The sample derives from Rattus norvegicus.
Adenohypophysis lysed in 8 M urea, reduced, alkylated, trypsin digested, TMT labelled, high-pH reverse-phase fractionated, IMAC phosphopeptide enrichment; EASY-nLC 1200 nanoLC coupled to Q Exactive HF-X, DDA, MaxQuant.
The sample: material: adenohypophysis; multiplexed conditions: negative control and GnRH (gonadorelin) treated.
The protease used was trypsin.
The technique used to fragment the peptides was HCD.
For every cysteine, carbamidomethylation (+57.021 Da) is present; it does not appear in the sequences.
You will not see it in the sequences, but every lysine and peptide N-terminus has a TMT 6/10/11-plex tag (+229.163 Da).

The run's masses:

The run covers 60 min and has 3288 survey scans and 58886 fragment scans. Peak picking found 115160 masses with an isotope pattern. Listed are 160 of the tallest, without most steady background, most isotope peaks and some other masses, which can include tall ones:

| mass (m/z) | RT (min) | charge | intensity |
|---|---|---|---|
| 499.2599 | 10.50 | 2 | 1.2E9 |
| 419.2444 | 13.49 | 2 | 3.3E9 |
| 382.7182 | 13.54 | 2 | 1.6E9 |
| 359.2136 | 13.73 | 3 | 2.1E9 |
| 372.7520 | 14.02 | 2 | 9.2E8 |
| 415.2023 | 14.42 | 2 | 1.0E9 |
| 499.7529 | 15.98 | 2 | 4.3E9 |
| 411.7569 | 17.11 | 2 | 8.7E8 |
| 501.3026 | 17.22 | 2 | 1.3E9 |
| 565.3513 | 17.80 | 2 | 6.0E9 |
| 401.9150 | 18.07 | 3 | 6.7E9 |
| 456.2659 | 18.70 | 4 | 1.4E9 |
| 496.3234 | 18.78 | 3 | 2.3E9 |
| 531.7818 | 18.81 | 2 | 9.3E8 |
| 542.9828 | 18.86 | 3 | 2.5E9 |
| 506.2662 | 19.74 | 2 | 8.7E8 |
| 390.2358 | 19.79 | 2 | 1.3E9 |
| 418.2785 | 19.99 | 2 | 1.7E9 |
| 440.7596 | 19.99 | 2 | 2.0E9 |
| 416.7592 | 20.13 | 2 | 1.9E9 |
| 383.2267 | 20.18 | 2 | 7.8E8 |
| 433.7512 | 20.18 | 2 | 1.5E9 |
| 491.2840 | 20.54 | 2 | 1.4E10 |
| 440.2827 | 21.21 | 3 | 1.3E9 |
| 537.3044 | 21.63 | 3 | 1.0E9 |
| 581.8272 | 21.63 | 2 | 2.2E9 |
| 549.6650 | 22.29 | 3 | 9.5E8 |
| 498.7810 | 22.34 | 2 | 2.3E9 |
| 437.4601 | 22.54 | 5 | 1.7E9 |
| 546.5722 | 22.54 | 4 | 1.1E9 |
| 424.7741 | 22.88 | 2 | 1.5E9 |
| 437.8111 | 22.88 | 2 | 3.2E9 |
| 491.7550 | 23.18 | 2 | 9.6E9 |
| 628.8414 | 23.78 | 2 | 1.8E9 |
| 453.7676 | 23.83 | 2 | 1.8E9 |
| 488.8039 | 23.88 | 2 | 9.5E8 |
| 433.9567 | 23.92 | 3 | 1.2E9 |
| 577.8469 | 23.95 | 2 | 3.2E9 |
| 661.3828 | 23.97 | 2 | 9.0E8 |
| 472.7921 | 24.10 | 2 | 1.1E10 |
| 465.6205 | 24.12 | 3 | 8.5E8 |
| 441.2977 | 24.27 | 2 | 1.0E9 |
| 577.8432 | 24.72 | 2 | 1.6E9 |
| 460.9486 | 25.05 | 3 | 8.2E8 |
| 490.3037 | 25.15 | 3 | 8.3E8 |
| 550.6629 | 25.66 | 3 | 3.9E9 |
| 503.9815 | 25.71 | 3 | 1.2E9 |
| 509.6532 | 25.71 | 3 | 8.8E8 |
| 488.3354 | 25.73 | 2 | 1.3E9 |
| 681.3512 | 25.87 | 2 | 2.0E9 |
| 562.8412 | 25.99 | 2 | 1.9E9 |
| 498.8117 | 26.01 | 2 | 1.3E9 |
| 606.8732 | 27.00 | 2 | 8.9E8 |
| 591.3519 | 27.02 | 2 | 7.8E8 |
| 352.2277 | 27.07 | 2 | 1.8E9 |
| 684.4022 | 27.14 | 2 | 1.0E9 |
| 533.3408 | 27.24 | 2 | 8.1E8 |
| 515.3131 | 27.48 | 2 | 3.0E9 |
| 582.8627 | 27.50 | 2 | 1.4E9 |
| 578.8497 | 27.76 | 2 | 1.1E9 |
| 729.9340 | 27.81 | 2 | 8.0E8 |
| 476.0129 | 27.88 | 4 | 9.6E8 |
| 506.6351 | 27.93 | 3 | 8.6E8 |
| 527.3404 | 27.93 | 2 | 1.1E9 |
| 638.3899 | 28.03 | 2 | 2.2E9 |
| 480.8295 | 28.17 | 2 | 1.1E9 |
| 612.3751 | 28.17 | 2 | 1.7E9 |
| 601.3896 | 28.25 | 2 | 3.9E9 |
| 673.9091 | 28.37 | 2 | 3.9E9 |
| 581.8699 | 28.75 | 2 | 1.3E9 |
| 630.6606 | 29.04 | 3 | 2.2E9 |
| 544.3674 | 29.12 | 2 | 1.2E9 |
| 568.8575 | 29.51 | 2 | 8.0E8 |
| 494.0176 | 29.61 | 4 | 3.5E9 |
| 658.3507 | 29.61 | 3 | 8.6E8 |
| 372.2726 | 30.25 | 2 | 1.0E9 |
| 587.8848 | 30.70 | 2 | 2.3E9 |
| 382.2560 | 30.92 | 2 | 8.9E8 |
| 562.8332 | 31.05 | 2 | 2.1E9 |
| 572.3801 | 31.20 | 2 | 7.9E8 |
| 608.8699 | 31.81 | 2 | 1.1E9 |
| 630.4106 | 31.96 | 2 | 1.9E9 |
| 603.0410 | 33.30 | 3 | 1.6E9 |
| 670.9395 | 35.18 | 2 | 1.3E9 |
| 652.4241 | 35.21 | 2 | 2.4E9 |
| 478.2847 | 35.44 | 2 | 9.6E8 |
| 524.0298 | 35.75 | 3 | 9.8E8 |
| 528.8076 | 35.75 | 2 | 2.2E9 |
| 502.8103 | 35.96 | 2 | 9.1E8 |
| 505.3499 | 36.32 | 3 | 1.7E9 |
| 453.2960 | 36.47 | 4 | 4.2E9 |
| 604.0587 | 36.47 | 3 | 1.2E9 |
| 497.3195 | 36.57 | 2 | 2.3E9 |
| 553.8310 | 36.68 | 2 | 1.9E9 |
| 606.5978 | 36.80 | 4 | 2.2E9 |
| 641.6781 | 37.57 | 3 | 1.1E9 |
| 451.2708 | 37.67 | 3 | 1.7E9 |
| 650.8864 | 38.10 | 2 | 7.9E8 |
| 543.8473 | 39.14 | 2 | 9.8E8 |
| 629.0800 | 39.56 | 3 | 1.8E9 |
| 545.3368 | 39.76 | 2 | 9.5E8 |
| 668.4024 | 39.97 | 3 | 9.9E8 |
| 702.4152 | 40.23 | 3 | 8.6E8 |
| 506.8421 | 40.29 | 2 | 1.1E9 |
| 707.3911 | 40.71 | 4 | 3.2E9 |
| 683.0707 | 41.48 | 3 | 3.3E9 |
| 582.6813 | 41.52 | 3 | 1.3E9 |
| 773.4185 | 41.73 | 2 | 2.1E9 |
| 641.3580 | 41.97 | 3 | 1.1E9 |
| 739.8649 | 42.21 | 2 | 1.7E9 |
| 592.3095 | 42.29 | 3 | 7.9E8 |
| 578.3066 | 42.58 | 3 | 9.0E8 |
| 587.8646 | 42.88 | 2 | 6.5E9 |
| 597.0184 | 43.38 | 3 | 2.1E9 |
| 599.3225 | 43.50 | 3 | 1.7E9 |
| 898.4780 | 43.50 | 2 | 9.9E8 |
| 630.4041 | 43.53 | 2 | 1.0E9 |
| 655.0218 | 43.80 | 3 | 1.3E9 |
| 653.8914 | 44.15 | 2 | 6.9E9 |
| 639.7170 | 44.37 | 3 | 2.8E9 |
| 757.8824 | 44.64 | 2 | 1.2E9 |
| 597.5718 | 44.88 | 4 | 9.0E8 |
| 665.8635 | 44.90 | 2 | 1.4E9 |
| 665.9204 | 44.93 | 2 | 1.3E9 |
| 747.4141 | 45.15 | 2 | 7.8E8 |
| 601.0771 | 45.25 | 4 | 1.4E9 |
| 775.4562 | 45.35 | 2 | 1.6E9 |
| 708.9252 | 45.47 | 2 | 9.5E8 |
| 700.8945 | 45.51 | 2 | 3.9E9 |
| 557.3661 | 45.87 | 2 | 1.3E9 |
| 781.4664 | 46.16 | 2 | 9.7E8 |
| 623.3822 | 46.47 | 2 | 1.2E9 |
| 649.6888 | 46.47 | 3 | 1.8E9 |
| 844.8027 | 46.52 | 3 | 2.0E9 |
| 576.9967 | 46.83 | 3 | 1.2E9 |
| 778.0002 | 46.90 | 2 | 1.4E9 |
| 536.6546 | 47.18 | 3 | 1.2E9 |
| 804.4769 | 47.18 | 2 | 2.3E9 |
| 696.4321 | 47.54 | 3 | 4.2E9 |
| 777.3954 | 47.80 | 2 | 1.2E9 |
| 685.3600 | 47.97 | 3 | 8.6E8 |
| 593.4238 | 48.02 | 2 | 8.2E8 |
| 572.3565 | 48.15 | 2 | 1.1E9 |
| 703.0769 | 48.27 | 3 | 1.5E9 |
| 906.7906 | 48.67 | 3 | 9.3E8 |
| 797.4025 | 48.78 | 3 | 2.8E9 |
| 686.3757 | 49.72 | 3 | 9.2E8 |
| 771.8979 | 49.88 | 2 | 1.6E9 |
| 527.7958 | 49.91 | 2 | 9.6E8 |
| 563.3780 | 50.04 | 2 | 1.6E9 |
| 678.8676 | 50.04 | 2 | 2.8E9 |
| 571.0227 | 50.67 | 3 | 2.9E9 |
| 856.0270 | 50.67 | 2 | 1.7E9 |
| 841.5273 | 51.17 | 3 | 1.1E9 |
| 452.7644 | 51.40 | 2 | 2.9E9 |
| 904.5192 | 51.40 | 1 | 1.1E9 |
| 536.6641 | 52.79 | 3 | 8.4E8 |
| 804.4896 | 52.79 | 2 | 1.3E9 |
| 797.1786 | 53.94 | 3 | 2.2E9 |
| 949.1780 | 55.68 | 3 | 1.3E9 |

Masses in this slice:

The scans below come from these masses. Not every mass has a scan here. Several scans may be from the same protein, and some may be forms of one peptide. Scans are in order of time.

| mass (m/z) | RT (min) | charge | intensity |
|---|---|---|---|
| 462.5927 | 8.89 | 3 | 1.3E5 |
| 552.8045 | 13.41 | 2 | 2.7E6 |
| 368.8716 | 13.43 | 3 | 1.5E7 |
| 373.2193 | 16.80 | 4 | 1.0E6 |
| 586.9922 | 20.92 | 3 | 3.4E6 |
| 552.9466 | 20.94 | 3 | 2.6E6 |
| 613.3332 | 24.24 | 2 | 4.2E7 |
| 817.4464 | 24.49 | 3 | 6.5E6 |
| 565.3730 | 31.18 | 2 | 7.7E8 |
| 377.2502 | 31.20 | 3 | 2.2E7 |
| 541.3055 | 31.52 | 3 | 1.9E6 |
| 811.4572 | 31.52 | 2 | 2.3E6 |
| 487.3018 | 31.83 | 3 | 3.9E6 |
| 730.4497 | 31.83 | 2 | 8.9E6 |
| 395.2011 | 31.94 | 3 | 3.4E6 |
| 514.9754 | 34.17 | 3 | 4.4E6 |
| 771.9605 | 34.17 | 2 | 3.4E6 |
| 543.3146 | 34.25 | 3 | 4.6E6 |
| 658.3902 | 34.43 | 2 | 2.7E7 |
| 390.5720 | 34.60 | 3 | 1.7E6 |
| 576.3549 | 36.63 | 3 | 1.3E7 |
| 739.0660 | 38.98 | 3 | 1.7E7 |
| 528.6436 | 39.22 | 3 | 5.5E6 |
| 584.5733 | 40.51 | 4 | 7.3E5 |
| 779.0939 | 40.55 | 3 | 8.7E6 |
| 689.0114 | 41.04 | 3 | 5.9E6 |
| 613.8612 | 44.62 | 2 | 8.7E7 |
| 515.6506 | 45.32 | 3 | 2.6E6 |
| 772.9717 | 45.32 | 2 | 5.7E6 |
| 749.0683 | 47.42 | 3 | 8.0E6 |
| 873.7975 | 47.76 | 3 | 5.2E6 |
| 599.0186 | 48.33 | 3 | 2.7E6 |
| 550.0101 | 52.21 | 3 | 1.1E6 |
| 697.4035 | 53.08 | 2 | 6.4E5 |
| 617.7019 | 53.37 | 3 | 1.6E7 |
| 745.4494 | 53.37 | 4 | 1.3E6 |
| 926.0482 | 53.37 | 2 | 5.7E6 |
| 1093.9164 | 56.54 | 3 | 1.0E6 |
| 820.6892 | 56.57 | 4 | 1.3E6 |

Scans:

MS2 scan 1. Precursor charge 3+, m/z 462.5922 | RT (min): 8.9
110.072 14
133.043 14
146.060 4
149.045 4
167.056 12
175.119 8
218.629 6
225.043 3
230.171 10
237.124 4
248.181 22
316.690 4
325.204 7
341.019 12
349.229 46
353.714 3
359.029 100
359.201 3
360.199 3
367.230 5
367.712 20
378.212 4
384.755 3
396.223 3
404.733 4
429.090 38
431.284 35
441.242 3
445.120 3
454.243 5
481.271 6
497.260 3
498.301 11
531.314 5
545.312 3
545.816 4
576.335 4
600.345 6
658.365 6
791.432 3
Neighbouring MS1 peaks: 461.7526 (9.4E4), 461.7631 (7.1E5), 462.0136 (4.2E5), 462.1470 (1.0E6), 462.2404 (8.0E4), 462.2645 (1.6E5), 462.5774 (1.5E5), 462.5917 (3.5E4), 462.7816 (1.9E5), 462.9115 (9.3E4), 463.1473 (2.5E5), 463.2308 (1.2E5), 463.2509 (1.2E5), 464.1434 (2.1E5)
Suggested sequence: unassigned

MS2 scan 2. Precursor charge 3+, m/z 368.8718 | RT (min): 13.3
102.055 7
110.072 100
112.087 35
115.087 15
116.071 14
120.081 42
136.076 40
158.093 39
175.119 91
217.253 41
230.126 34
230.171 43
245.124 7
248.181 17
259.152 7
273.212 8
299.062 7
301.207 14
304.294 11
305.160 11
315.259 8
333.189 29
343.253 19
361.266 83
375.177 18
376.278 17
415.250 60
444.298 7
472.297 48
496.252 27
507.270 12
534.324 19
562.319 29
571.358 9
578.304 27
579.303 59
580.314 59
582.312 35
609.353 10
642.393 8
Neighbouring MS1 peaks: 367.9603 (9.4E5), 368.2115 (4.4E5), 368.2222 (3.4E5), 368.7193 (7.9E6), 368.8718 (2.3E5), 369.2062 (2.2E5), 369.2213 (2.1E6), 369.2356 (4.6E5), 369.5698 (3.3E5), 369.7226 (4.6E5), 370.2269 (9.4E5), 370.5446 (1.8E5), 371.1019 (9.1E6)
Suggested sequence: IEHYASR
Certainty: 95%
Other possibilities: n/a
Fragment assignments:
175.119 y1
333.189 y3
496.252 y4
343.253 b1
472.297 b2
609.353 b3
158.093 y1-NH3
245.124 y2-NH3
315.259 a1
444.298 a2
102.055 Imm-E
110.072 Imm-H
112.087 Imm-R-NH3
136.076 Imm-Y
230.171 tag ion

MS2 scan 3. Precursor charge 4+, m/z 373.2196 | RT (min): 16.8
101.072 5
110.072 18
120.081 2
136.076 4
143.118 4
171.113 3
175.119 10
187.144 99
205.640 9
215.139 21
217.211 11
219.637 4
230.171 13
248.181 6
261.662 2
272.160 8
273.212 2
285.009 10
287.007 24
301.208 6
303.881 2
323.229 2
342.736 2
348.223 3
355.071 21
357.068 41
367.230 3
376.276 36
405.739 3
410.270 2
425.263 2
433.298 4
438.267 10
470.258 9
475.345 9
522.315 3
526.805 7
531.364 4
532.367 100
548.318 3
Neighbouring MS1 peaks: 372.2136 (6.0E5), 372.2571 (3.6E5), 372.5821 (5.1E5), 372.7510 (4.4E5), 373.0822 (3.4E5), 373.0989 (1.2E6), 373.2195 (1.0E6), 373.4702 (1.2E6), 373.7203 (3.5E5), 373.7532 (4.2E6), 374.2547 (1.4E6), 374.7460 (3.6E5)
Suggested sequence: AHLEDKYR
Certainty: 90%
Other possibilities: n/a
Fragment assignments:
175.119 y1
348.223 y3²⁺
405.739 y4²⁺
470.258 y5²⁺
526.805 y6²⁺
301.208 b1
438.267 b2
219.637 b2²⁺
273.212 a1
410.270 a2
110.072 Imm-H
136.076 Imm-Y
230.171 tag ion

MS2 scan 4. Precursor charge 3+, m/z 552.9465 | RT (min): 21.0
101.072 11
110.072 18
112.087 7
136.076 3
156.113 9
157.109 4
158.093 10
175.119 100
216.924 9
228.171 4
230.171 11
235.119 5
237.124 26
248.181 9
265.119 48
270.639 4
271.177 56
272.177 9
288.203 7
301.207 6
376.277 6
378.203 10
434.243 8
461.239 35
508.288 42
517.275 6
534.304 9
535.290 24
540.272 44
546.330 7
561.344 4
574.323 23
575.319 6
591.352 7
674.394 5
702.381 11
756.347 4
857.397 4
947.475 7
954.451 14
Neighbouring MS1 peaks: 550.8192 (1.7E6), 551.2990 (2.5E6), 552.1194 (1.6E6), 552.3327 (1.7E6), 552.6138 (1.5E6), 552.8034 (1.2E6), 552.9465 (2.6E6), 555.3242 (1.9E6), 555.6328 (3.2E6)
Suggested sequence: ACLQPTTDPHMR at M+1
Certainty: 99%
Other possibilities: n/a
Fragment assignments:
175.119 y1
540.272 y4
270.639 y4²⁺
756.347 y6
857.397 y7
954.451 y8
301.207 b1
461.239 b2
574.323 b3
702.381 b4
157.109 y1-H2O
158.093 y1-NH3
546.330 a3
235.119 PH internal
101.072 Imm-Q
110.072 Imm-H
112.087 Imm-R-NH3
230.171 tag ion

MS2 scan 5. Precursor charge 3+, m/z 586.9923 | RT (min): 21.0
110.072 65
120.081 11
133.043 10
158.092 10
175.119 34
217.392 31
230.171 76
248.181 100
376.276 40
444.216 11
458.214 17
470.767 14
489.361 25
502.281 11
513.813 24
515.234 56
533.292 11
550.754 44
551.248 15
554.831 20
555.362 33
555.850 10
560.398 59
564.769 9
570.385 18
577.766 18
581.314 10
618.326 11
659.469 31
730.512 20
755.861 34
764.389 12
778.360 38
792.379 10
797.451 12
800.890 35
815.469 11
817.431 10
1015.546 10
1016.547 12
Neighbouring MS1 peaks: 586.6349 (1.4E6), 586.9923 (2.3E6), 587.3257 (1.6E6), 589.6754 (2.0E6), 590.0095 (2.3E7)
Suggested sequence: ETSACHNAVALK
Certainty: 99%
Other possibilities: n/a
Fragment assignments:
376.276 y1
489.361 y2
560.398 y3
659.469 y4
618.326 b4
778.360 b5
458.214 b6²⁺
515.234 b7²⁺
550.754 b8²⁺
581.314 prec-NH3³⁺
110.072 Imm-H
133.043 Imm-C(cam)
230.171 tag ion

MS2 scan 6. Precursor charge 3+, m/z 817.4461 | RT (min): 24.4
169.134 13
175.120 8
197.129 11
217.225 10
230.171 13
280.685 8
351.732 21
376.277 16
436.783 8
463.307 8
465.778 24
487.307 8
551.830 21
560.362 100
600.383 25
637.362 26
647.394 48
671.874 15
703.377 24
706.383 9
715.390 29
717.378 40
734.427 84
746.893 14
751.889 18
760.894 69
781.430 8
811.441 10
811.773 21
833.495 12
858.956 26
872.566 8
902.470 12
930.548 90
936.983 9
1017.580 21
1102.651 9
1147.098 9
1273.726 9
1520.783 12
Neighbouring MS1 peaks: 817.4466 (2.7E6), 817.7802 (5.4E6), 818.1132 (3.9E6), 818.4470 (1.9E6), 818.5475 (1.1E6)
Suggested sequence: KDAVTEGNCSPVSSPSK
Certainty: 99%
Other possibilities: n/a
Fragment assignments:
376.277 y1
463.307 y2
560.362 y3
280.685 y3²⁺
647.394 y4
734.427 y5
833.495 y6
930.548 y7
465.778 y7²⁺
1017.580 y8
351.732 b2²⁺
872.566 b4
436.783 b4²⁺
487.307 b5²⁺
1102.651 b6
551.830 b6²⁺
1273.726 b8
637.362 b8²⁺
717.378 b9²⁺
1520.783 b10
760.894 b10²⁺
858.956 b12²⁺
902.470 b13²⁺
751.889 b10-H2O²⁺
936.983 b14-H2O²⁺
811.441 prec-H2O³⁺
811.773 prec-NH3³⁺
169.134 PV-CO internal
197.129 PV internal
230.171 tag ion

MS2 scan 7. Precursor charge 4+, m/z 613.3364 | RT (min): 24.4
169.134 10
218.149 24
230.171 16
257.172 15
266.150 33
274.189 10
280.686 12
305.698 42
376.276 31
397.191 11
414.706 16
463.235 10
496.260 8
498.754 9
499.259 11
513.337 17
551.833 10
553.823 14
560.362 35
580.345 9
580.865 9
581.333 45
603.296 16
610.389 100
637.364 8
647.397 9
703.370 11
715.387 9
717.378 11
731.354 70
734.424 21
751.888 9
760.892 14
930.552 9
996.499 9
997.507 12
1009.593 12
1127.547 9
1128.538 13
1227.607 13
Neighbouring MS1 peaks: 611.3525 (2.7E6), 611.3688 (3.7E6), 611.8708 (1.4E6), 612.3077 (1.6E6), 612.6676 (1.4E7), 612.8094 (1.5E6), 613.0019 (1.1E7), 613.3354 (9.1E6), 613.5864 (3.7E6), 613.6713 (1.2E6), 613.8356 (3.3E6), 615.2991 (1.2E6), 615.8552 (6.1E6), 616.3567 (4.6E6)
The same neutral mass as scan 6, at another charge and at about the same time. The peaks in common include scan 6's b9²⁺, b10²⁺, y1, y3, y3²⁺, y4, y5 and y7.
Suggested sequence: KDAVTEGNCSPVSSPSK
Certainty: 99%
Other possibilities: n/a
Fragment assignments:
376.276 y1
560.362 y3
280.686 y3²⁺
647.397 y4
734.424 y5
930.552 y7
551.833 b6²⁺
580.345 b7²⁺
637.364 b8²⁺
717.378 b9²⁺
760.892 b10²⁺
751.888 b10-H2O²⁺
230.171 tag ion

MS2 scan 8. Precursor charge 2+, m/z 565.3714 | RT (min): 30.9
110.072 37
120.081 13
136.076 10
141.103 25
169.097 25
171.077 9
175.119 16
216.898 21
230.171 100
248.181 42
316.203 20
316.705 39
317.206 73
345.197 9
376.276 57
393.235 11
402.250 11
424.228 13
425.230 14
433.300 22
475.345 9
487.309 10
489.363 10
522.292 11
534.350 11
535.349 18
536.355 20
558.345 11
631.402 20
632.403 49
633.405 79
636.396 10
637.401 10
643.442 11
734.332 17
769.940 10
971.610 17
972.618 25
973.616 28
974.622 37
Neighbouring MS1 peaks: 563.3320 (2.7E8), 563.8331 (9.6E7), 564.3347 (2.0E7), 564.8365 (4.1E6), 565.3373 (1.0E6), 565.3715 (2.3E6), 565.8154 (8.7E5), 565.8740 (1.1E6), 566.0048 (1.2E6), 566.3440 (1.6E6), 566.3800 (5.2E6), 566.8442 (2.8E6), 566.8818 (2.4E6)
Suggested sequence: SGLGPIK
Certainty: 98%
Other possibilities: n/a
Fragment assignments:
376.276 y1
489.363 y2
643.442 y4
317.206 b1
487.309 b3
230.171 tag ion

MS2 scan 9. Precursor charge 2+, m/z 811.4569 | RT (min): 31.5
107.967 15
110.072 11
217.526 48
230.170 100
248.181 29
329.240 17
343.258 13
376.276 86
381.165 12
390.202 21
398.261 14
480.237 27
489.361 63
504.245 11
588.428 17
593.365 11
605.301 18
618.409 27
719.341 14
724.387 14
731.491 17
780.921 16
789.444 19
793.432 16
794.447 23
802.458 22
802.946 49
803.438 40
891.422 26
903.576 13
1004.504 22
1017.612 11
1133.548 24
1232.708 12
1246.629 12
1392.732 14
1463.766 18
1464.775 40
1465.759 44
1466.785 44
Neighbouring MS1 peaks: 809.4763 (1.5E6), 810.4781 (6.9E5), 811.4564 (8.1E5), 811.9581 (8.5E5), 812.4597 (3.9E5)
Suggested sequence: CNTNTAIELK
Certainty: 99%
Other possibilities: n/a
Fragment assignments:
376.276 y1
489.361 y2
618.409 y3
731.491 y4
903.576 y6
1017.612 y7
1232.708 y9
390.202 b1
504.245 b2
605.301 b3
719.341 b4
891.422 b6
1004.504 b7
1133.548 b8
1246.629 b9
802.458 prec-H2O²⁺
802.946 prec-NH3²⁺
230.170 tag ion

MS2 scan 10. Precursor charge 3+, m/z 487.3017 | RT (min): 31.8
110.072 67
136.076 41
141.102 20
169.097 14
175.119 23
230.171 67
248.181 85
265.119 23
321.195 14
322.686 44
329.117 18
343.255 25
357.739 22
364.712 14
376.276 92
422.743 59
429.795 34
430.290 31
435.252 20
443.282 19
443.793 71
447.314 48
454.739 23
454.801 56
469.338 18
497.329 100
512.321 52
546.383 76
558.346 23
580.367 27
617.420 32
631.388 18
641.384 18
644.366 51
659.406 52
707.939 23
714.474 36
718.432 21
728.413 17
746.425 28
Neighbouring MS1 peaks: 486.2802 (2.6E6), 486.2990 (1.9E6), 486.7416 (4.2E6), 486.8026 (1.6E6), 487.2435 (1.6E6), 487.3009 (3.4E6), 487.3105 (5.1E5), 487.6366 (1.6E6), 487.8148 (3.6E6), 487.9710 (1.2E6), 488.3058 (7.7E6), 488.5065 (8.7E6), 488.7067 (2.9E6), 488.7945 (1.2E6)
Suggested sequence: LSQTSPAGLK
Certainty: 99%
Other possibilities: n/a
Fragment assignments:
376.276 y1
546.383 y3
617.420 y4
714.474 y5
357.739 y5²⁺
343.255 b1
430.290 b2
558.346 b3
746.425 b5
641.384 b4-H2O
728.413 b5-H2O
718.432 a5
230.171 tag ion

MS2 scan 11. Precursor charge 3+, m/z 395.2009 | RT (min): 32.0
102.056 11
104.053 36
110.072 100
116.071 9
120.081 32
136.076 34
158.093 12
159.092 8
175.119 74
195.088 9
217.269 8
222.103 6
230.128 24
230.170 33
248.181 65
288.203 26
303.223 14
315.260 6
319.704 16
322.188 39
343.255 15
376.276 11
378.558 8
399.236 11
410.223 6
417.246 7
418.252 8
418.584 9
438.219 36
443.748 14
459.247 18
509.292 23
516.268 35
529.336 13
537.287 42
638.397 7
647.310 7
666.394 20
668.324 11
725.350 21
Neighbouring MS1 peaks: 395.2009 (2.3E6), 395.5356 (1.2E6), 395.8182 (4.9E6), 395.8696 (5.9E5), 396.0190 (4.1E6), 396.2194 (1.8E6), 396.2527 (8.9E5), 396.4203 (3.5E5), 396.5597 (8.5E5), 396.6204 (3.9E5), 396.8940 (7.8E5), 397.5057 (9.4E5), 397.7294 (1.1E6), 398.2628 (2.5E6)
Suggested sequence: unassigned

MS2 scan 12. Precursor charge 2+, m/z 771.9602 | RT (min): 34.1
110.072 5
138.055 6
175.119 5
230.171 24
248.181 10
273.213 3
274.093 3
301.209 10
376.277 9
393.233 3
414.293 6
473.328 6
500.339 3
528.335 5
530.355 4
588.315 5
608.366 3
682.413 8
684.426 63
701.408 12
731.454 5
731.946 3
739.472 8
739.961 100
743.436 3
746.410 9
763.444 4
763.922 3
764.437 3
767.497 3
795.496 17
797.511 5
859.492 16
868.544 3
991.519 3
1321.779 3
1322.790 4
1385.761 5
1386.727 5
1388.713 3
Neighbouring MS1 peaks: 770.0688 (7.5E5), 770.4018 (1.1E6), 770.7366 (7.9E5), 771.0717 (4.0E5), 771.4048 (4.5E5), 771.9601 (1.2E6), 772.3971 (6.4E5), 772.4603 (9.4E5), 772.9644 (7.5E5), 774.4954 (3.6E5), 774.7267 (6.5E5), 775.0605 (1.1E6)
Suggested sequence: ALNM(+15.99)AIPGGPK
Certainty: 99%
Other possibilities: n/a
Fragment assignments:
376.277 y1
473.328 y2
530.355 y3
684.426 y5
797.511 y6
868.544 y7
301.209 b1
414.293 b2
528.335 b3
746.410 b5
859.492 b6
682.413 b5-CH4SO
795.496 b6-CH4SO
273.213 a1
500.339 a3
739.961 prec-CH4SO²⁺
763.444 prec-NH3²⁺
230.171 tag ion

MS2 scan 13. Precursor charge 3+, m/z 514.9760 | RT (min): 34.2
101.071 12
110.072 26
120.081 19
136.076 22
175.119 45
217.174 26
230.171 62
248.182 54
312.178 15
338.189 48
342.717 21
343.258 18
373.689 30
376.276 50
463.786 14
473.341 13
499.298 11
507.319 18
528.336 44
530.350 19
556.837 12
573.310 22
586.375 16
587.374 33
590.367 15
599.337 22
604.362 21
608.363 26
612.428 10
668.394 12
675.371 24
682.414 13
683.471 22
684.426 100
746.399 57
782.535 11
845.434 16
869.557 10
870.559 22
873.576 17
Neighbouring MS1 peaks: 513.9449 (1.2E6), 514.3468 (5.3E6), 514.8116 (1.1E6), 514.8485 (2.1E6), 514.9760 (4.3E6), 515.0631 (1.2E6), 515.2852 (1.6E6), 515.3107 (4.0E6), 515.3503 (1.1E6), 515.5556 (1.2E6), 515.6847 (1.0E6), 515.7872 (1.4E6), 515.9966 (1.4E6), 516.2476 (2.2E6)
The same neutral mass as scan 12, in a different charge state and at about the same time. Shared peaks include that scan's b3, y1, y3 and y5.
Suggested sequence: ALNM(+15.99)AIPGGPK
Certainty: 98%
Other possibilities: n/a
Fragment assignments:
376.276 y1
530.350 y3
587.374 y4
684.426 y5
342.717 y5²⁺
528.336 b3
675.371 b4
682.414 b5-CH4SO
230.171 tag ion

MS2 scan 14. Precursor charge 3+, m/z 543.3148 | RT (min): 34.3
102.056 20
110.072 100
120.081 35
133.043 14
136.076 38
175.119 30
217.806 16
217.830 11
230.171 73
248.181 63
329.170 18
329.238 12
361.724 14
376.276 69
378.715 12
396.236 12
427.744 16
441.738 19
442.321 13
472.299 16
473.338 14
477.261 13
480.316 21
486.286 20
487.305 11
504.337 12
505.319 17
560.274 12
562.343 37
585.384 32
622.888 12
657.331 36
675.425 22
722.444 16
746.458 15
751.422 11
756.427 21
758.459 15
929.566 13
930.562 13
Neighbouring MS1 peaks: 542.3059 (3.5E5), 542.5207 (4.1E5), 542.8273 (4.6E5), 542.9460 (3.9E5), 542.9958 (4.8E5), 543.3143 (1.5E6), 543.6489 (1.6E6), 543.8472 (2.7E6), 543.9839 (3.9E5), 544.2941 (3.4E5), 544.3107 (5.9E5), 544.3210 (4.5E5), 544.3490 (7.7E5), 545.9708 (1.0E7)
Suggested sequence: EILHCALGEK
Certainty: 99%
Other possibilities: n/a
Fragment assignments:
376.276 y1
505.319 y2
562.343 y3
675.425 y4
746.458 y5
472.299 b2
585.384 b3
722.444 b4
361.724 b4²⁺
441.738 b5²⁺
477.261 b6²⁺
487.305 y2-H2O
102.056 Imm-E
110.072 Imm-H
133.043 Imm-C(cam)
230.171 tag ion

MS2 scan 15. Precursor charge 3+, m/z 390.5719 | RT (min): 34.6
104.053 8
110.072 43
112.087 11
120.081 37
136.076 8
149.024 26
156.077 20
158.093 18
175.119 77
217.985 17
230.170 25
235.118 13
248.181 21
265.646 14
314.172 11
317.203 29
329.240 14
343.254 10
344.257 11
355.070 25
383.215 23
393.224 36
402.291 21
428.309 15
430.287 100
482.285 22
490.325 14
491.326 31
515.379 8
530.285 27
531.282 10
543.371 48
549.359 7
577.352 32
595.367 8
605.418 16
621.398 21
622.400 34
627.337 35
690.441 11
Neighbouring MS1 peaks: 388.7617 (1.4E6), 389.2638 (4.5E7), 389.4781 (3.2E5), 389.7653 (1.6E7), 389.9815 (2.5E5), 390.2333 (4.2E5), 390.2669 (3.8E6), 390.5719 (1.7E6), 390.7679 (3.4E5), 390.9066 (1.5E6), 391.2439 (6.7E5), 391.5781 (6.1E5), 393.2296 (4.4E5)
Suggested sequence: SLIPHFAR
Certainty: 99%
Other possibilities: n/a
Fragment assignments:
175.119 y1
393.224 y3
530.285 y4
265.646 y4²⁺
627.337 y5
314.172 y5²⁺
317.203 b1
430.287 b2
543.371 b3
158.093 y1-NH3
402.291 a2
515.379 a3
235.118 PH internal
110.072 Imm-H
112.087 Imm-R-NH3
120.081 Imm-F
230.170 tag ion

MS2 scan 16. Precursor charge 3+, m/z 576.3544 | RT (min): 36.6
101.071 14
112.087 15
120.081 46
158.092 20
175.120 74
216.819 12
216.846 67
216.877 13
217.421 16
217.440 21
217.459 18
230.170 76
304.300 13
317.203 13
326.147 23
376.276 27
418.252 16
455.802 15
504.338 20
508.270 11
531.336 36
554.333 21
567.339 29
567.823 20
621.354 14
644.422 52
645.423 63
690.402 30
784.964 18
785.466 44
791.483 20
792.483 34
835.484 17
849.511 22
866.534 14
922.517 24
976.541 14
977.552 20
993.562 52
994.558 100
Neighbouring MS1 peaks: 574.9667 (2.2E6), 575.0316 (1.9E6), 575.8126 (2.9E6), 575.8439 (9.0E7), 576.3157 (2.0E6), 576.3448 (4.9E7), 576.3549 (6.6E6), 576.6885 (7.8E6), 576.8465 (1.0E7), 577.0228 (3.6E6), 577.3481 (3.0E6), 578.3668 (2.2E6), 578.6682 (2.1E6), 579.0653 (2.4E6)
Suggested sequence: KFGFVDAQK
Certainty: 45%
Other possibilities: n/a
Fragment assignments:
376.276 y1
504.338 y2
690.402 y4
993.562 y7
976.541 y7-NH3
101.071 Imm-Q
120.081 Imm-F
230.170 tag ion

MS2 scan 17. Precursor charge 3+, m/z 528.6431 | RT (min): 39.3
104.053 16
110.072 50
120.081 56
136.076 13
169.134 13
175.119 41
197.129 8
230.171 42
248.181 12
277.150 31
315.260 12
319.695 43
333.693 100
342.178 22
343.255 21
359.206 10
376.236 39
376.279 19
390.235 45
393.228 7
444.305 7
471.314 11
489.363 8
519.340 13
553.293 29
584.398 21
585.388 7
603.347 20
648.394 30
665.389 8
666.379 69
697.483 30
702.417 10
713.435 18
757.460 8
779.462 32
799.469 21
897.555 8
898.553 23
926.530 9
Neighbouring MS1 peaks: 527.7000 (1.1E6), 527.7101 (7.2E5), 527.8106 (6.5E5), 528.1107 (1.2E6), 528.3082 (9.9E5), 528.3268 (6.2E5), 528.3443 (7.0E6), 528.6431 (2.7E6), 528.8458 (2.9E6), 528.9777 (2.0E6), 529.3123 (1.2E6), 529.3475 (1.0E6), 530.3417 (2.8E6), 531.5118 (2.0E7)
Suggested sequence: ITFGHPVVESLR
Certainty: 99%
Other possibilities: n/a
Fragment assignments:
175.119 y1
603.347 y5
702.417 y6
799.469 y7
343.255 b1
444.305 b2
648.394 b4
393.228 b5²⁺
315.260 a1
110.072 Imm-H
120.081 Imm-F
230.171 tag ion

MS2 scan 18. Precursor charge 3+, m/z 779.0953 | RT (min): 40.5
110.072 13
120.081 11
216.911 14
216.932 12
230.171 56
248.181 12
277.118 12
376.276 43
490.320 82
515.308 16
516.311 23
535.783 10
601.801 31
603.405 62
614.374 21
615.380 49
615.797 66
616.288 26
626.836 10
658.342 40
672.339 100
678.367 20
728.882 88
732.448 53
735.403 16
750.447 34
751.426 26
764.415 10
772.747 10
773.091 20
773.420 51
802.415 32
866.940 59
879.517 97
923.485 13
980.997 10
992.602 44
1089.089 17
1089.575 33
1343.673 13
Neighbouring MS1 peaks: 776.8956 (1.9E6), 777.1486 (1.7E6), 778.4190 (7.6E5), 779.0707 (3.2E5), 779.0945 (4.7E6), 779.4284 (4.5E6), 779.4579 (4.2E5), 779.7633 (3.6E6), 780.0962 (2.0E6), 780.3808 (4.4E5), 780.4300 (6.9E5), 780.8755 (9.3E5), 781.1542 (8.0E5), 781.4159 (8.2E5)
Suggested sequence: GNRPNSTNCIIFEINK
Certainty: 99%
Other possibilities: n/a
Fragment assignments:
376.276 y1
490.320 y2
603.405 y3
732.448 y4
879.517 y5
992.602 y6
535.783 b8²⁺
615.797 b9²⁺
1343.673 b10
672.339 b10²⁺
728.882 b11²⁺
802.415 b12²⁺
866.940 b13²⁺
923.485 b14²⁺
773.091 prec-H2O³⁺
773.420 prec-NH3³⁺
277.118 FE internal
120.081 Imm-F
230.171 tag ion

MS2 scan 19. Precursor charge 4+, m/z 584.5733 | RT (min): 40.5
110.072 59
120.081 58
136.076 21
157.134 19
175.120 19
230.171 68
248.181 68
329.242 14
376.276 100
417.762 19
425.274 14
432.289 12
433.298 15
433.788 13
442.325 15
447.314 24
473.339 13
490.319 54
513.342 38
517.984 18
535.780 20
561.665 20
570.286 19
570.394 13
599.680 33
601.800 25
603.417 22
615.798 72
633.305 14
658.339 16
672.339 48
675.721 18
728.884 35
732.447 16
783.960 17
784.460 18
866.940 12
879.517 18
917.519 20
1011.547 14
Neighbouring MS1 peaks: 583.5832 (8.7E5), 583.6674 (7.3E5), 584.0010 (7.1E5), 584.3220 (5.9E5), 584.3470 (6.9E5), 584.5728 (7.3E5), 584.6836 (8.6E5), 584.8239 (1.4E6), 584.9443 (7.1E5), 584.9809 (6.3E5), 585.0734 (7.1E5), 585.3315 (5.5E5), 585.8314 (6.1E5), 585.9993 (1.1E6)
Same neutral mass as scan 18, in a different charge state and at about the same time. Recurring here: that scan's b9²⁺, b10²⁺, b11²⁺, b13²⁺, y1, y2, y4 and y5.
Suggested sequence: GNRPNSTNCIIFEINK
Certainty: 99%
Other possibilities: n/a
Fragment assignments:
376.276 y1
490.319 y2
732.447 y4
879.517 y5
535.780 b8²⁺
615.798 b9²⁺
672.339 b10²⁺
728.884 b11²⁺
866.940 b13²⁺
120.081 Imm-F
230.171 tag ion

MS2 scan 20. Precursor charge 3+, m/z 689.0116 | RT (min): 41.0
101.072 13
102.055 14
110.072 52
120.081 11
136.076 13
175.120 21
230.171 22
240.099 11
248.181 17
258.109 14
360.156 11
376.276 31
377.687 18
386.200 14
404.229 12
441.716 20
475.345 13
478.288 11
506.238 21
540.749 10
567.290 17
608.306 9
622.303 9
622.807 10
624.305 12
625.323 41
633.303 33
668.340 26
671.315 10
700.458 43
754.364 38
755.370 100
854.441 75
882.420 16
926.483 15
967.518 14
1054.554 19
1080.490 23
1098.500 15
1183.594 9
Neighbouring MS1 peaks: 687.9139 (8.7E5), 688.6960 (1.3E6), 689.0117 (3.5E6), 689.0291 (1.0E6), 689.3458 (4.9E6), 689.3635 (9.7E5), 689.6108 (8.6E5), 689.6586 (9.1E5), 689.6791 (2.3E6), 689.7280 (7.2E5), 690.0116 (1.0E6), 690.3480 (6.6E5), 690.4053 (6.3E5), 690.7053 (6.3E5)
Suggested sequence: FTM(+15.99)EQESLVSTYTQR
Certainty: 99%
Other possibilities: n/a
Fragment assignments:
175.120 y1
404.229 y3
567.290 y4
668.340 y5
755.370 y6
854.441 y7
967.518 y8
1054.554 y9
1183.594 y10
478.288 b2
625.323 b3
754.364 b4
882.420 b5
1098.500 b7
1080.490 b7-H2O
240.099 EQ-H2O internal
258.109 EQ internal
101.072 Imm-Q
102.055 Imm-E
120.081 Imm-F
136.076 Imm-Y
230.171 tag ion

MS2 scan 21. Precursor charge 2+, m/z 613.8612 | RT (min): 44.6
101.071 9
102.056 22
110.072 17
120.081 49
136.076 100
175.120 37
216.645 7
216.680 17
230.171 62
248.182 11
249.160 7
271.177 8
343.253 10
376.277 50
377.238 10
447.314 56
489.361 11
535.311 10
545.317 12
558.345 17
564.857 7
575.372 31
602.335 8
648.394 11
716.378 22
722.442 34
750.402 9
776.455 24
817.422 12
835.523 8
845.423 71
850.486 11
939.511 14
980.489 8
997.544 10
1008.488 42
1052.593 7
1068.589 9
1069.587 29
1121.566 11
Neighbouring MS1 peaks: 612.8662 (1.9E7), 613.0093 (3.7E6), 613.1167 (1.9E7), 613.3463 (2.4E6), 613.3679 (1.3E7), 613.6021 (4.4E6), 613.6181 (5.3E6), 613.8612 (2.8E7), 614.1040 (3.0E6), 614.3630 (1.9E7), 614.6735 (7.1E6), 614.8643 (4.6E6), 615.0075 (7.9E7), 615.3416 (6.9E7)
Suggested sequence: FTGLQYLR
Certainty: 99%
Other possibilities: n/a
Fragment assignments:
175.120 y1
850.486 y7
377.238 b1
535.311 b3
648.394 b4
776.455 b5
939.511 b6
1052.593 b7
271.177 y2-NH3
101.071 Imm-Q
120.081 Imm-F
136.076 Imm-Y
230.171 tag ion

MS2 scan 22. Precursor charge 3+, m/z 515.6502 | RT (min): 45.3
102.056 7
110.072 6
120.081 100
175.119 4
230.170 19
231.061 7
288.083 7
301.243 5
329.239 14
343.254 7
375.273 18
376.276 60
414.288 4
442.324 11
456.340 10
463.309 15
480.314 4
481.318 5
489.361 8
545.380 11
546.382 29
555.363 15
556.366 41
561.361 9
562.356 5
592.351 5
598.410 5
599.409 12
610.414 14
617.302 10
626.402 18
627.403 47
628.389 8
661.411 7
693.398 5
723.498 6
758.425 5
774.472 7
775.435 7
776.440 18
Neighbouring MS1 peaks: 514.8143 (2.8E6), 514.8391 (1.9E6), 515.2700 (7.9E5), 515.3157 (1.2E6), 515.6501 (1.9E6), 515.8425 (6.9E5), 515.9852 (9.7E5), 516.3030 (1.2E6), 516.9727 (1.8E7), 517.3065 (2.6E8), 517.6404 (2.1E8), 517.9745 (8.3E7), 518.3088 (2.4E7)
Suggested sequence: LLPGLETESK
Certainty: 99%
Other possibilities: n/a
Fragment assignments:
376.276 y1
463.309 y2
592.351 y3
693.398 y4
343.254 b1
456.340 b2
610.414 b4
723.498 b5
102.056 Imm-E
230.170 tag ion

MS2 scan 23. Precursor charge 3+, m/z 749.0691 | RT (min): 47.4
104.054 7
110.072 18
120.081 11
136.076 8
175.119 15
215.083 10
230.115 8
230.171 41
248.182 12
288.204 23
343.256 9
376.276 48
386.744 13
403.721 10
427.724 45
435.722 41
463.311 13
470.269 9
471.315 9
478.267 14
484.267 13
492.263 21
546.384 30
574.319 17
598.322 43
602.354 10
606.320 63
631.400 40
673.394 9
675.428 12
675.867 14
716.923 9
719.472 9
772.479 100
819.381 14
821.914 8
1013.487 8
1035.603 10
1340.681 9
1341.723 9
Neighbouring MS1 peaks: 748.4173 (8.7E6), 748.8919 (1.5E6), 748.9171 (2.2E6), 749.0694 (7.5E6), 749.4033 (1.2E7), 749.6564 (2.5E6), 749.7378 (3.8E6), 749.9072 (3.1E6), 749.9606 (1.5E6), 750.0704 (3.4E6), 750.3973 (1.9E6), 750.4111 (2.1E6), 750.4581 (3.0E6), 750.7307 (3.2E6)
Suggested sequence: AAVMHDILDM(+15.99)MPEGIK
Certainty: 60%
Other possibilities: AAVMHDILDMM(+15.99)PEGIK (prob. 35%)
Fragment assignments (top candidate):
376.276 y1
546.384 y3
675.428 y4
772.479 y5
386.744 y5²⁺
471.315 b3
602.354 b4
427.724 b6²⁺
484.267 b7²⁺
598.322 b9²⁺
104.054 Imm-M
110.072 Imm-H
230.171 tag ion

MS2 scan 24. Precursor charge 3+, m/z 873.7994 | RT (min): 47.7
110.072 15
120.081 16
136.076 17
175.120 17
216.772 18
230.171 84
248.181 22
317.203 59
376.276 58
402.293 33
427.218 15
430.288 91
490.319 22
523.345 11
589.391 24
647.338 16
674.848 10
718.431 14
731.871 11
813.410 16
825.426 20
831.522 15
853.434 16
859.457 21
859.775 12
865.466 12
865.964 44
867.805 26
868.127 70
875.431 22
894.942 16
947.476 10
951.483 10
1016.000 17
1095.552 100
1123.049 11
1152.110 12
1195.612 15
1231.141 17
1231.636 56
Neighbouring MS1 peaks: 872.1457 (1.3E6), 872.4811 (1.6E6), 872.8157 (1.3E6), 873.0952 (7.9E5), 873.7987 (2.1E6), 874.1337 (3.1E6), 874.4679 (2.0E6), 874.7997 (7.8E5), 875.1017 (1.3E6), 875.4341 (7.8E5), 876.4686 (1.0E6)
Suggested sequence: SIPTVNENLENYYLEVNK + a sodium ion in place of a proton (+21.982 Da) (site open)
Certainty: 40%
Other possibilities: n/a
Fragment assignments:
376.276 y1
490.319 y2
589.391 y3
718.431 y4
831.522 y5
825.426 y11²⁺
1095.552 y16²⁺
317.203 b1
430.288 b2
402.293 a2
867.805 prec-H2O³⁺
868.127 prec-NH3³⁺
136.076 Imm-Y
230.171 tag ion

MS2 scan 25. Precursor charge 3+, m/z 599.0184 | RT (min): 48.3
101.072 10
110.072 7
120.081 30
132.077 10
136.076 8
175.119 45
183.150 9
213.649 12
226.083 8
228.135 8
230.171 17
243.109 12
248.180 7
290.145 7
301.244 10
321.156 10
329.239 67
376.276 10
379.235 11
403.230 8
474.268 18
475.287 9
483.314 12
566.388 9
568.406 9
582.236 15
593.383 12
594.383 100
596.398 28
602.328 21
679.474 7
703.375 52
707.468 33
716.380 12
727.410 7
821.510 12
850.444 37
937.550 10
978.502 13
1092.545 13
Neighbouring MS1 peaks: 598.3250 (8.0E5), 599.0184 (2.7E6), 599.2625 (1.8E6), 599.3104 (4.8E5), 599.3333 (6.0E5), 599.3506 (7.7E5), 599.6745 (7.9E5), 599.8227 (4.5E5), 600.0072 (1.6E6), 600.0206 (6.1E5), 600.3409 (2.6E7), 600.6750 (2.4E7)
Suggested sequence: VPGLPTPIENM(+15.99)ILR
Certainty: 90%
Other possibilities: n/a
Fragment assignments:
175.119 y1
329.239 b1
483.314 b3
596.398 b4
727.410 y6-CH4SO
937.550 y8-CH4SO
301.244 a1
568.406 a4
230.171 tag ion

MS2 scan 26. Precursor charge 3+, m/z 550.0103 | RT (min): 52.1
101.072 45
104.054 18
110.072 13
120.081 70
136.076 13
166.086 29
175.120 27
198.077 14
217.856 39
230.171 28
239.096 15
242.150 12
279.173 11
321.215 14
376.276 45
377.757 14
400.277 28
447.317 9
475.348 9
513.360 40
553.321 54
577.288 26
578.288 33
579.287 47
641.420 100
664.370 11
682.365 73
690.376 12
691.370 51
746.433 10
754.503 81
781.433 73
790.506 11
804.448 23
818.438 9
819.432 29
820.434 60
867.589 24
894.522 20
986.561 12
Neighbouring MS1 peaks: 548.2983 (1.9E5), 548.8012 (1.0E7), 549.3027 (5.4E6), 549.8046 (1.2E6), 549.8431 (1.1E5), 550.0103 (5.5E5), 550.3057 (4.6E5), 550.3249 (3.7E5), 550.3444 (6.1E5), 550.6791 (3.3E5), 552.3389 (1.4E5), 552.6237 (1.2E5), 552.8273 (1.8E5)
Suggested sequence: AVLQLLVEGALHR
Certainty: 99%
Other possibilities: n/a
Fragment assignments:
175.120 y1
553.321 y5
682.365 y6
781.433 y7
894.522 y8
400.277 b2
513.360 b3
641.420 b4
754.503 b5
867.589 b6
242.150 LQ internal
101.072 Imm-Q
110.072 Imm-H
230.171 tag ion

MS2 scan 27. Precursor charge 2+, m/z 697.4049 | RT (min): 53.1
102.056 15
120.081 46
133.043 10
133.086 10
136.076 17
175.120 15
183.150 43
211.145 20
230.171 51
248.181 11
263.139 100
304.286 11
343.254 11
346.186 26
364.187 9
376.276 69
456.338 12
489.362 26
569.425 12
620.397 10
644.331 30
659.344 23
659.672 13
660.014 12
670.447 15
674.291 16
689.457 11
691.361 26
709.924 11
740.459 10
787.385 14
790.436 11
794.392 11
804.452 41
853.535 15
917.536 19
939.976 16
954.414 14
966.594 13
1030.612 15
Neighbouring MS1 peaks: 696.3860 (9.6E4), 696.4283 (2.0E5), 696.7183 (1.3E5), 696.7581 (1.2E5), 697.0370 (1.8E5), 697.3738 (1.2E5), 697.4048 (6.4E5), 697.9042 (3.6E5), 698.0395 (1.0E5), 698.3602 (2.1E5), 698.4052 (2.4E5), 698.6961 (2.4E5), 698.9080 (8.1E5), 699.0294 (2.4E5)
Suggested sequence: VSQM(+15.99)LILTPF
Certainty: 99%
Other possibilities: n/a
Fragment assignments:
263.139 y2
364.187 y3
691.361 b4
804.452 b5
917.536 b6
1030.612 b7
853.535 b6-CH4SO
120.081 Imm-F
230.171 tag ion

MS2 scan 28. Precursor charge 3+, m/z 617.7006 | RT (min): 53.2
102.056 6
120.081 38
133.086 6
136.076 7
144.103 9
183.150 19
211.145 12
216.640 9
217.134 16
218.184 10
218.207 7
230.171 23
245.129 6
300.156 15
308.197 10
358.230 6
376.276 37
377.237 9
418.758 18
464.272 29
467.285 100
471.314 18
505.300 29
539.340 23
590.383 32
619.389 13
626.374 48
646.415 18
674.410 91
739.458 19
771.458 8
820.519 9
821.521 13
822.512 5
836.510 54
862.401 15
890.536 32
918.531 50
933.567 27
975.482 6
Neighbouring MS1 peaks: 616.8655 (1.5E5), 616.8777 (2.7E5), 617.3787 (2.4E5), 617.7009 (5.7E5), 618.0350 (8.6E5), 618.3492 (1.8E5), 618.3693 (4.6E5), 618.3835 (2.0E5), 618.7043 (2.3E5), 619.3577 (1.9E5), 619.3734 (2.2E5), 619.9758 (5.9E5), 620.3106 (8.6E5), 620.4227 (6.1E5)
Suggested sequence: FSPIPFPPLSYK
Certainty: 99%
Other possibilities: n/a
Fragment assignments:
376.276 y1
539.340 y2
626.374 y3
739.458 y4
836.510 y5
418.758 y5²⁺
933.567 y6
467.285 y6²⁺
377.237 b1
464.272 b2
674.410 b4
771.458 b5
918.531 b6
646.415 a4
890.536 a6
183.150 PI-CO internal
211.145 PI internal
217.134 PF-CO internal
245.129 PF internal
308.197 PIP internal
120.081 Imm-F
136.076 Imm-Y
230.171 tag ion

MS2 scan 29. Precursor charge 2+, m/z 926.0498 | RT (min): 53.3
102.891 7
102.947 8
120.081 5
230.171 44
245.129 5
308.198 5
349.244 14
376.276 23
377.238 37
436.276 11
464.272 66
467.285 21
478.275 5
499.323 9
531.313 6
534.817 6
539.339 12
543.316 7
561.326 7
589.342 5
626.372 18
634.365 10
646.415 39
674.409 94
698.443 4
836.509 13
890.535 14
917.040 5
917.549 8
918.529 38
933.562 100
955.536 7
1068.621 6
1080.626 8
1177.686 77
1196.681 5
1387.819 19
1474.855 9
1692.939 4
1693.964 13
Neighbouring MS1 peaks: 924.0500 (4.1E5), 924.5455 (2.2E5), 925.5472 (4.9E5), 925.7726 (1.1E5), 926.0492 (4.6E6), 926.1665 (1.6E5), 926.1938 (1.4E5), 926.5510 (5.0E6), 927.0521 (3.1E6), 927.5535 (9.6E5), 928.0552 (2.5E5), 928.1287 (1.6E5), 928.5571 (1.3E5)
Same neutral mass as scan 28, in a different charge state and at about the same time. Shared peaks include that scan's b4, b6, y1, y2, y3, y5, y6 and y6²⁺.
Suggested sequence: FSPIPFPPLSYK
Certainty: 99%
Other possibilities: n/a
Fragment assignments:
376.276 y1
539.339 y2
626.372 y3
836.509 y5
933.562 y6
467.285 y6²⁺
1080.626 y7
1177.686 y8
589.342 y8²⁺
1387.819 y10
1474.855 y11
377.238 b1
464.272 b2
561.326 b3
674.409 b4
918.529 b6
543.316 b3-H2O
349.244 a1
436.276 a2
646.415 a4
890.535 a6
917.040 prec-H2O²⁺
245.129 PF internal
308.198 PIP internal
120.081 Imm-F
230.171 tag ion
917.549 prec-H2O²⁺ iso1

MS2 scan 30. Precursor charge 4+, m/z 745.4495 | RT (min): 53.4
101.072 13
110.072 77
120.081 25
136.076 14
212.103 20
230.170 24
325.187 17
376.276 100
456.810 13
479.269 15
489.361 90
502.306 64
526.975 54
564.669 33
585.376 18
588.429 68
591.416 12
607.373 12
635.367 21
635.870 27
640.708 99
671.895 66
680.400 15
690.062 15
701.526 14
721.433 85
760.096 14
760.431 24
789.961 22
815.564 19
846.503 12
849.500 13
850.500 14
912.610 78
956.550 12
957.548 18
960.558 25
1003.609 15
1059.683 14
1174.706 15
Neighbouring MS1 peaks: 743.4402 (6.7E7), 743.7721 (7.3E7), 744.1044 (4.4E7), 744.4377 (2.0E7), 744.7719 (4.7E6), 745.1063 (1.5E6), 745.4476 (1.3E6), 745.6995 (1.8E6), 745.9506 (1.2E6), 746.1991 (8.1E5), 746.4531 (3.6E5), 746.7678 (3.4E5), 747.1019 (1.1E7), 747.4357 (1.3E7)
Suggested sequence: KGMLDPLEVHLLDFPNIVIK
Certainty: 99%
Other possibilities: n/a
Fragment assignments:
376.276 y1
489.361 y2
588.429 y3
815.564 y5
912.610 y6
456.810 y6²⁺
1059.683 y7
1174.706 y8
1003.609 b5
502.306 b5²⁺
607.373 b7²⁺
671.895 b8²⁺
721.433 b9²⁺
789.961 b10²⁺
526.975 b10³⁺
846.503 b11²⁺
564.669 b11³⁺
960.558 b13²⁺
640.708 b13³⁺
760.096 b16³⁺
212.103 PN internal
325.187 PNI internal
110.072 Imm-H
120.081 Imm-F
230.170 tag ion
760.431 b16³⁺ iso1

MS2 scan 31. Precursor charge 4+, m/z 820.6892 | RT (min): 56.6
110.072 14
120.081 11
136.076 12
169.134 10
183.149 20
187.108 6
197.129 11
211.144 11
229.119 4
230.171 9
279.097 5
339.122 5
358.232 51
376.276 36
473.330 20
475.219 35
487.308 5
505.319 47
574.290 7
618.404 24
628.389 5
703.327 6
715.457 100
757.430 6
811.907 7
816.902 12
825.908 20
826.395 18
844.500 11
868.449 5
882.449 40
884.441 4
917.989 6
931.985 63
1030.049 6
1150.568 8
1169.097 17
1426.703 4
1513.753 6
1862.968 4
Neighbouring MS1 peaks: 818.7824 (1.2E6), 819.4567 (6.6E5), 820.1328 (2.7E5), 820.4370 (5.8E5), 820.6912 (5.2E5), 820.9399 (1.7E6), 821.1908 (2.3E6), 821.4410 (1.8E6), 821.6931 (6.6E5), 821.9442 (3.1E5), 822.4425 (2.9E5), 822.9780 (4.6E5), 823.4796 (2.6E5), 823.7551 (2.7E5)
Suggested sequence: EVGIEFMDLYSHLVPVYDVEPLEK
Certainty: 99%
Other possibilities: n/a
Fragment assignments:
376.276 y1
505.319 y2
618.404 y3
715.457 y4
358.232 y4²⁺
844.500 y5
628.389 b4
757.430 b5
1150.568 b8
1426.703 b10
1513.753 b11
825.908 b12²⁺
882.449 b13²⁺
1862.968 b14
931.985 b14²⁺
1030.049 b16²⁺
1169.097 b18²⁺
816.902 b12-H2O²⁺
487.308 a3
169.134 VP-CO internal
183.149 PL-CO internal
197.129 VP internal
211.144 PL internal
229.119 DL internal
279.097 YD internal
475.219 PVYD internal
574.290 PVYDV internal
703.327 PVYDVE internal
110.072 Imm-H
120.081 Imm-F
136.076 Imm-Y
230.171 tag ion

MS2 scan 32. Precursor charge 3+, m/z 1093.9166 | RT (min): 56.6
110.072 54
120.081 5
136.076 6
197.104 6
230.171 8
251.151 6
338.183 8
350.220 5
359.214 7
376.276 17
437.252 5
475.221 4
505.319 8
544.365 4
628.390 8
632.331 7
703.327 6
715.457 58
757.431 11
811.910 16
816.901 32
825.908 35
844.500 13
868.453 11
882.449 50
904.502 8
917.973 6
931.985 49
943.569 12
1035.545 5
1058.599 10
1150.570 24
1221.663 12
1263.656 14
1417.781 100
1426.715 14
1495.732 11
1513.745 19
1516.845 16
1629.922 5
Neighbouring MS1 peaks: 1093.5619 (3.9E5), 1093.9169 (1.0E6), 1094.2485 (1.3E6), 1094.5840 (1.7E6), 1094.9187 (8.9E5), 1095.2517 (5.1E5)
Same neutral mass as scan 31, at another charge and at about the same time. The peaks in common include scan 31's b11, b12²⁺, b13²⁺, b14²⁺, y1, y2, y4 and y5.
Suggested sequence: EVGIEFMDLYSHLVPVYDVEPLEK
Certainty: 99%
Other possibilities: n/a
Fragment assignments:
376.276 y1
505.319 y2
715.457 y4
844.500 y5
943.569 y6
1058.599 y7
1221.663 y8
1417.781 y10
1516.845 y11
1629.922 y12
359.214 b1
628.390 b4
757.431 b5
904.502 b6
1035.545 b7
1150.570 b8
1263.656 b9
1426.715 b10
1513.745 b11
825.908 b12²⁺
882.449 b13²⁺
931.985 b14²⁺
1495.732 b11-H2O
816.901 b12-H2O²⁺
251.151 HL internal
338.183 SHL internal
350.220 HLV internal
437.252 SHLV internal
475.221 PVYD internal
703.327 PVYDVE internal
110.072 Imm-H
120.081 Imm-F
136.076 Imm-Y
230.171 tag ion

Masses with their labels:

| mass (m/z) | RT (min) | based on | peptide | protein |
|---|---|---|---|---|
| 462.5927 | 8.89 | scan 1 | not assigned | - |
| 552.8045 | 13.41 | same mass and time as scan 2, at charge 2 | IEHYASR | Dmd |
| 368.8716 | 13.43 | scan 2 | IEHYASR | Dmd |
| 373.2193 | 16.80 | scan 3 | AHLEDKYR | Dmd |
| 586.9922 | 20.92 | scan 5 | ETSACHNAVALK | Sphkap |
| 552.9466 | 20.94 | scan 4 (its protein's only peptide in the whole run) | ACLQPTTDPHMR at M+1 | Dnaaf5 (rests on one peptide) |
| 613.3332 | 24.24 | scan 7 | KDAVTEGNCSPVSSPSK | Sphkap |
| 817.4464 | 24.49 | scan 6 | KDAVTEGNCSPVSSPSK | Sphkap |
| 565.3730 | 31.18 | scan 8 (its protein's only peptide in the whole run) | SGLGPIK | Zfp385a (rests on one peptide) |
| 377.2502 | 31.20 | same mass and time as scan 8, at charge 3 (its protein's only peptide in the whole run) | SGLGPIK | Zfp385a (rests on one peptide) |
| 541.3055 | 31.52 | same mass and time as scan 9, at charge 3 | CNTNTAIELK | Hat1 |
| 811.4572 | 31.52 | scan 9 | CNTNTAIELK | Hat1 |
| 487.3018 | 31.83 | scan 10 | LSQTSPAGLK | Ints5 |
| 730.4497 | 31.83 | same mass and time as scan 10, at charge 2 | LSQTSPAGLK | Ints5 |
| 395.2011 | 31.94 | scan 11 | not assigned | - |
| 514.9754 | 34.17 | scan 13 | ALNM(+15.99)AIPGGPK | Prpf8 |
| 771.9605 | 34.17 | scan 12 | ALNM(+15.99)AIPGGPK | Prpf8 |
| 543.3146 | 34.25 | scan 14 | EILHCALGEK | Sphkap |
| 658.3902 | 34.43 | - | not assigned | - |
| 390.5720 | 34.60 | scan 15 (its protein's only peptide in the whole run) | SLIPHFAR | B3gnt2 (rests on one peptide) |
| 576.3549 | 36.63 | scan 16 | KFGFVDAQK (only a guess) | Prpf8, if the peptide is right |
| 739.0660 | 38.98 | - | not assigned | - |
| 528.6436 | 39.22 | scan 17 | ITFGHPVVESLR | Rpe |
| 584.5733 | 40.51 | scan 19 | GNRPNSTNCIIFEINK | Sphkap |
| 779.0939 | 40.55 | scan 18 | GNRPNSTNCIIFEINK | Sphkap |
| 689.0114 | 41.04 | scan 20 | FTM(+15.99)EQESLVSTYTQR | Sphkap |
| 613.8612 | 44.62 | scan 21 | FTGLQYLR | Lum |
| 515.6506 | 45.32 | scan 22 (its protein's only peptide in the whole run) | LLPGLETESK | Dnaaf5 (rests on one peptide) |
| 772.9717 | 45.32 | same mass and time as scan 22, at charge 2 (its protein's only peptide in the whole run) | LLPGLETESK | Dnaaf5 (rests on one peptide) |
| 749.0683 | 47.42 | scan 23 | AAVMHDILDM(+15.99)MPEGIK (site uncertain) | Prpf8 |
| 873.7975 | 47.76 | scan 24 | SIPTVNENLENYYLEVNK plus a sodium ion in place of a proton (+21.982 Da), site not determined (only a guess) | Lum, if the peptide is right |
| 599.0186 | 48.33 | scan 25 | VPGLPTPIENM(+15.99)ILR | Prpf8 |
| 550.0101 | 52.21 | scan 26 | AVLQLLVEGALHR | Ints5 |
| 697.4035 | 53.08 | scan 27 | VSQM(+15.99)LILTPF | Hat1 |
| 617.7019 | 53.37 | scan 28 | FSPIPFPPLSYK | Prpf8 |
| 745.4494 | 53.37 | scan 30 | KGMLDPLEVHLLDFPNIVIK | Prpf8 |
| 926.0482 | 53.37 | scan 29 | FSPIPFPPLSYK | Prpf8 |
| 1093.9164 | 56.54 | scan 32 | EVGIEFMDLYSHLVPVYDVEPLEK | Prpf8 |
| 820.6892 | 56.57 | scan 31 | EVGIEFMDLYSHLVPVYDVEPLEK | Prpf8 |

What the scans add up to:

- Scans 2 and 3: 2 peptides of Dystrophin (Dmd, P11530). These scans cover residues 3201-3208 and 3429-3435 of its 3677 residues.
- Scans 4 and 22: 2 peptides of Dynein, axonemal, assembly factor 5 (Dnaaf5, A0ABK0LDA6). These scans cover residues 29-38 and 607-618 of its 851 residues.
- Scans 5, 6, 7, 14, 18, 19 and 20: 5 peptides of A-kinase anchor protein SPHKAP (Sphkap, P0C6C0). These scans cover residues 160-175, 260-269, 511-525, 1356-1372 and 1387-1398 of its 1683 residues.
- Scans 9 and 27: 2 peptides of Histone acetyltransferase type B catalytic subunit (Hat1, Q5M939). These scans cover residues 27-36 and 238-247 of its 419 residues.
- Scans 10 and 26: 2 peptides of Similar to RIKEN cDNA 1110055N21 (Predicted) (Ints5, A6HZX2). These scans cover residues 677-699 of its 1019 residues.
- Scans 12, 13, 23, 25, 28, 29, 30, 31 and 32: 6 peptides of Pre-mRNA-processing-splicing factor 8 (Prpf8, G3V6H2). These scans cover residues 268-278, 687-702, 728-741, 822-833, 893-916 and 1866-1885 of its 2335 residues. Scan 16 may belong here too.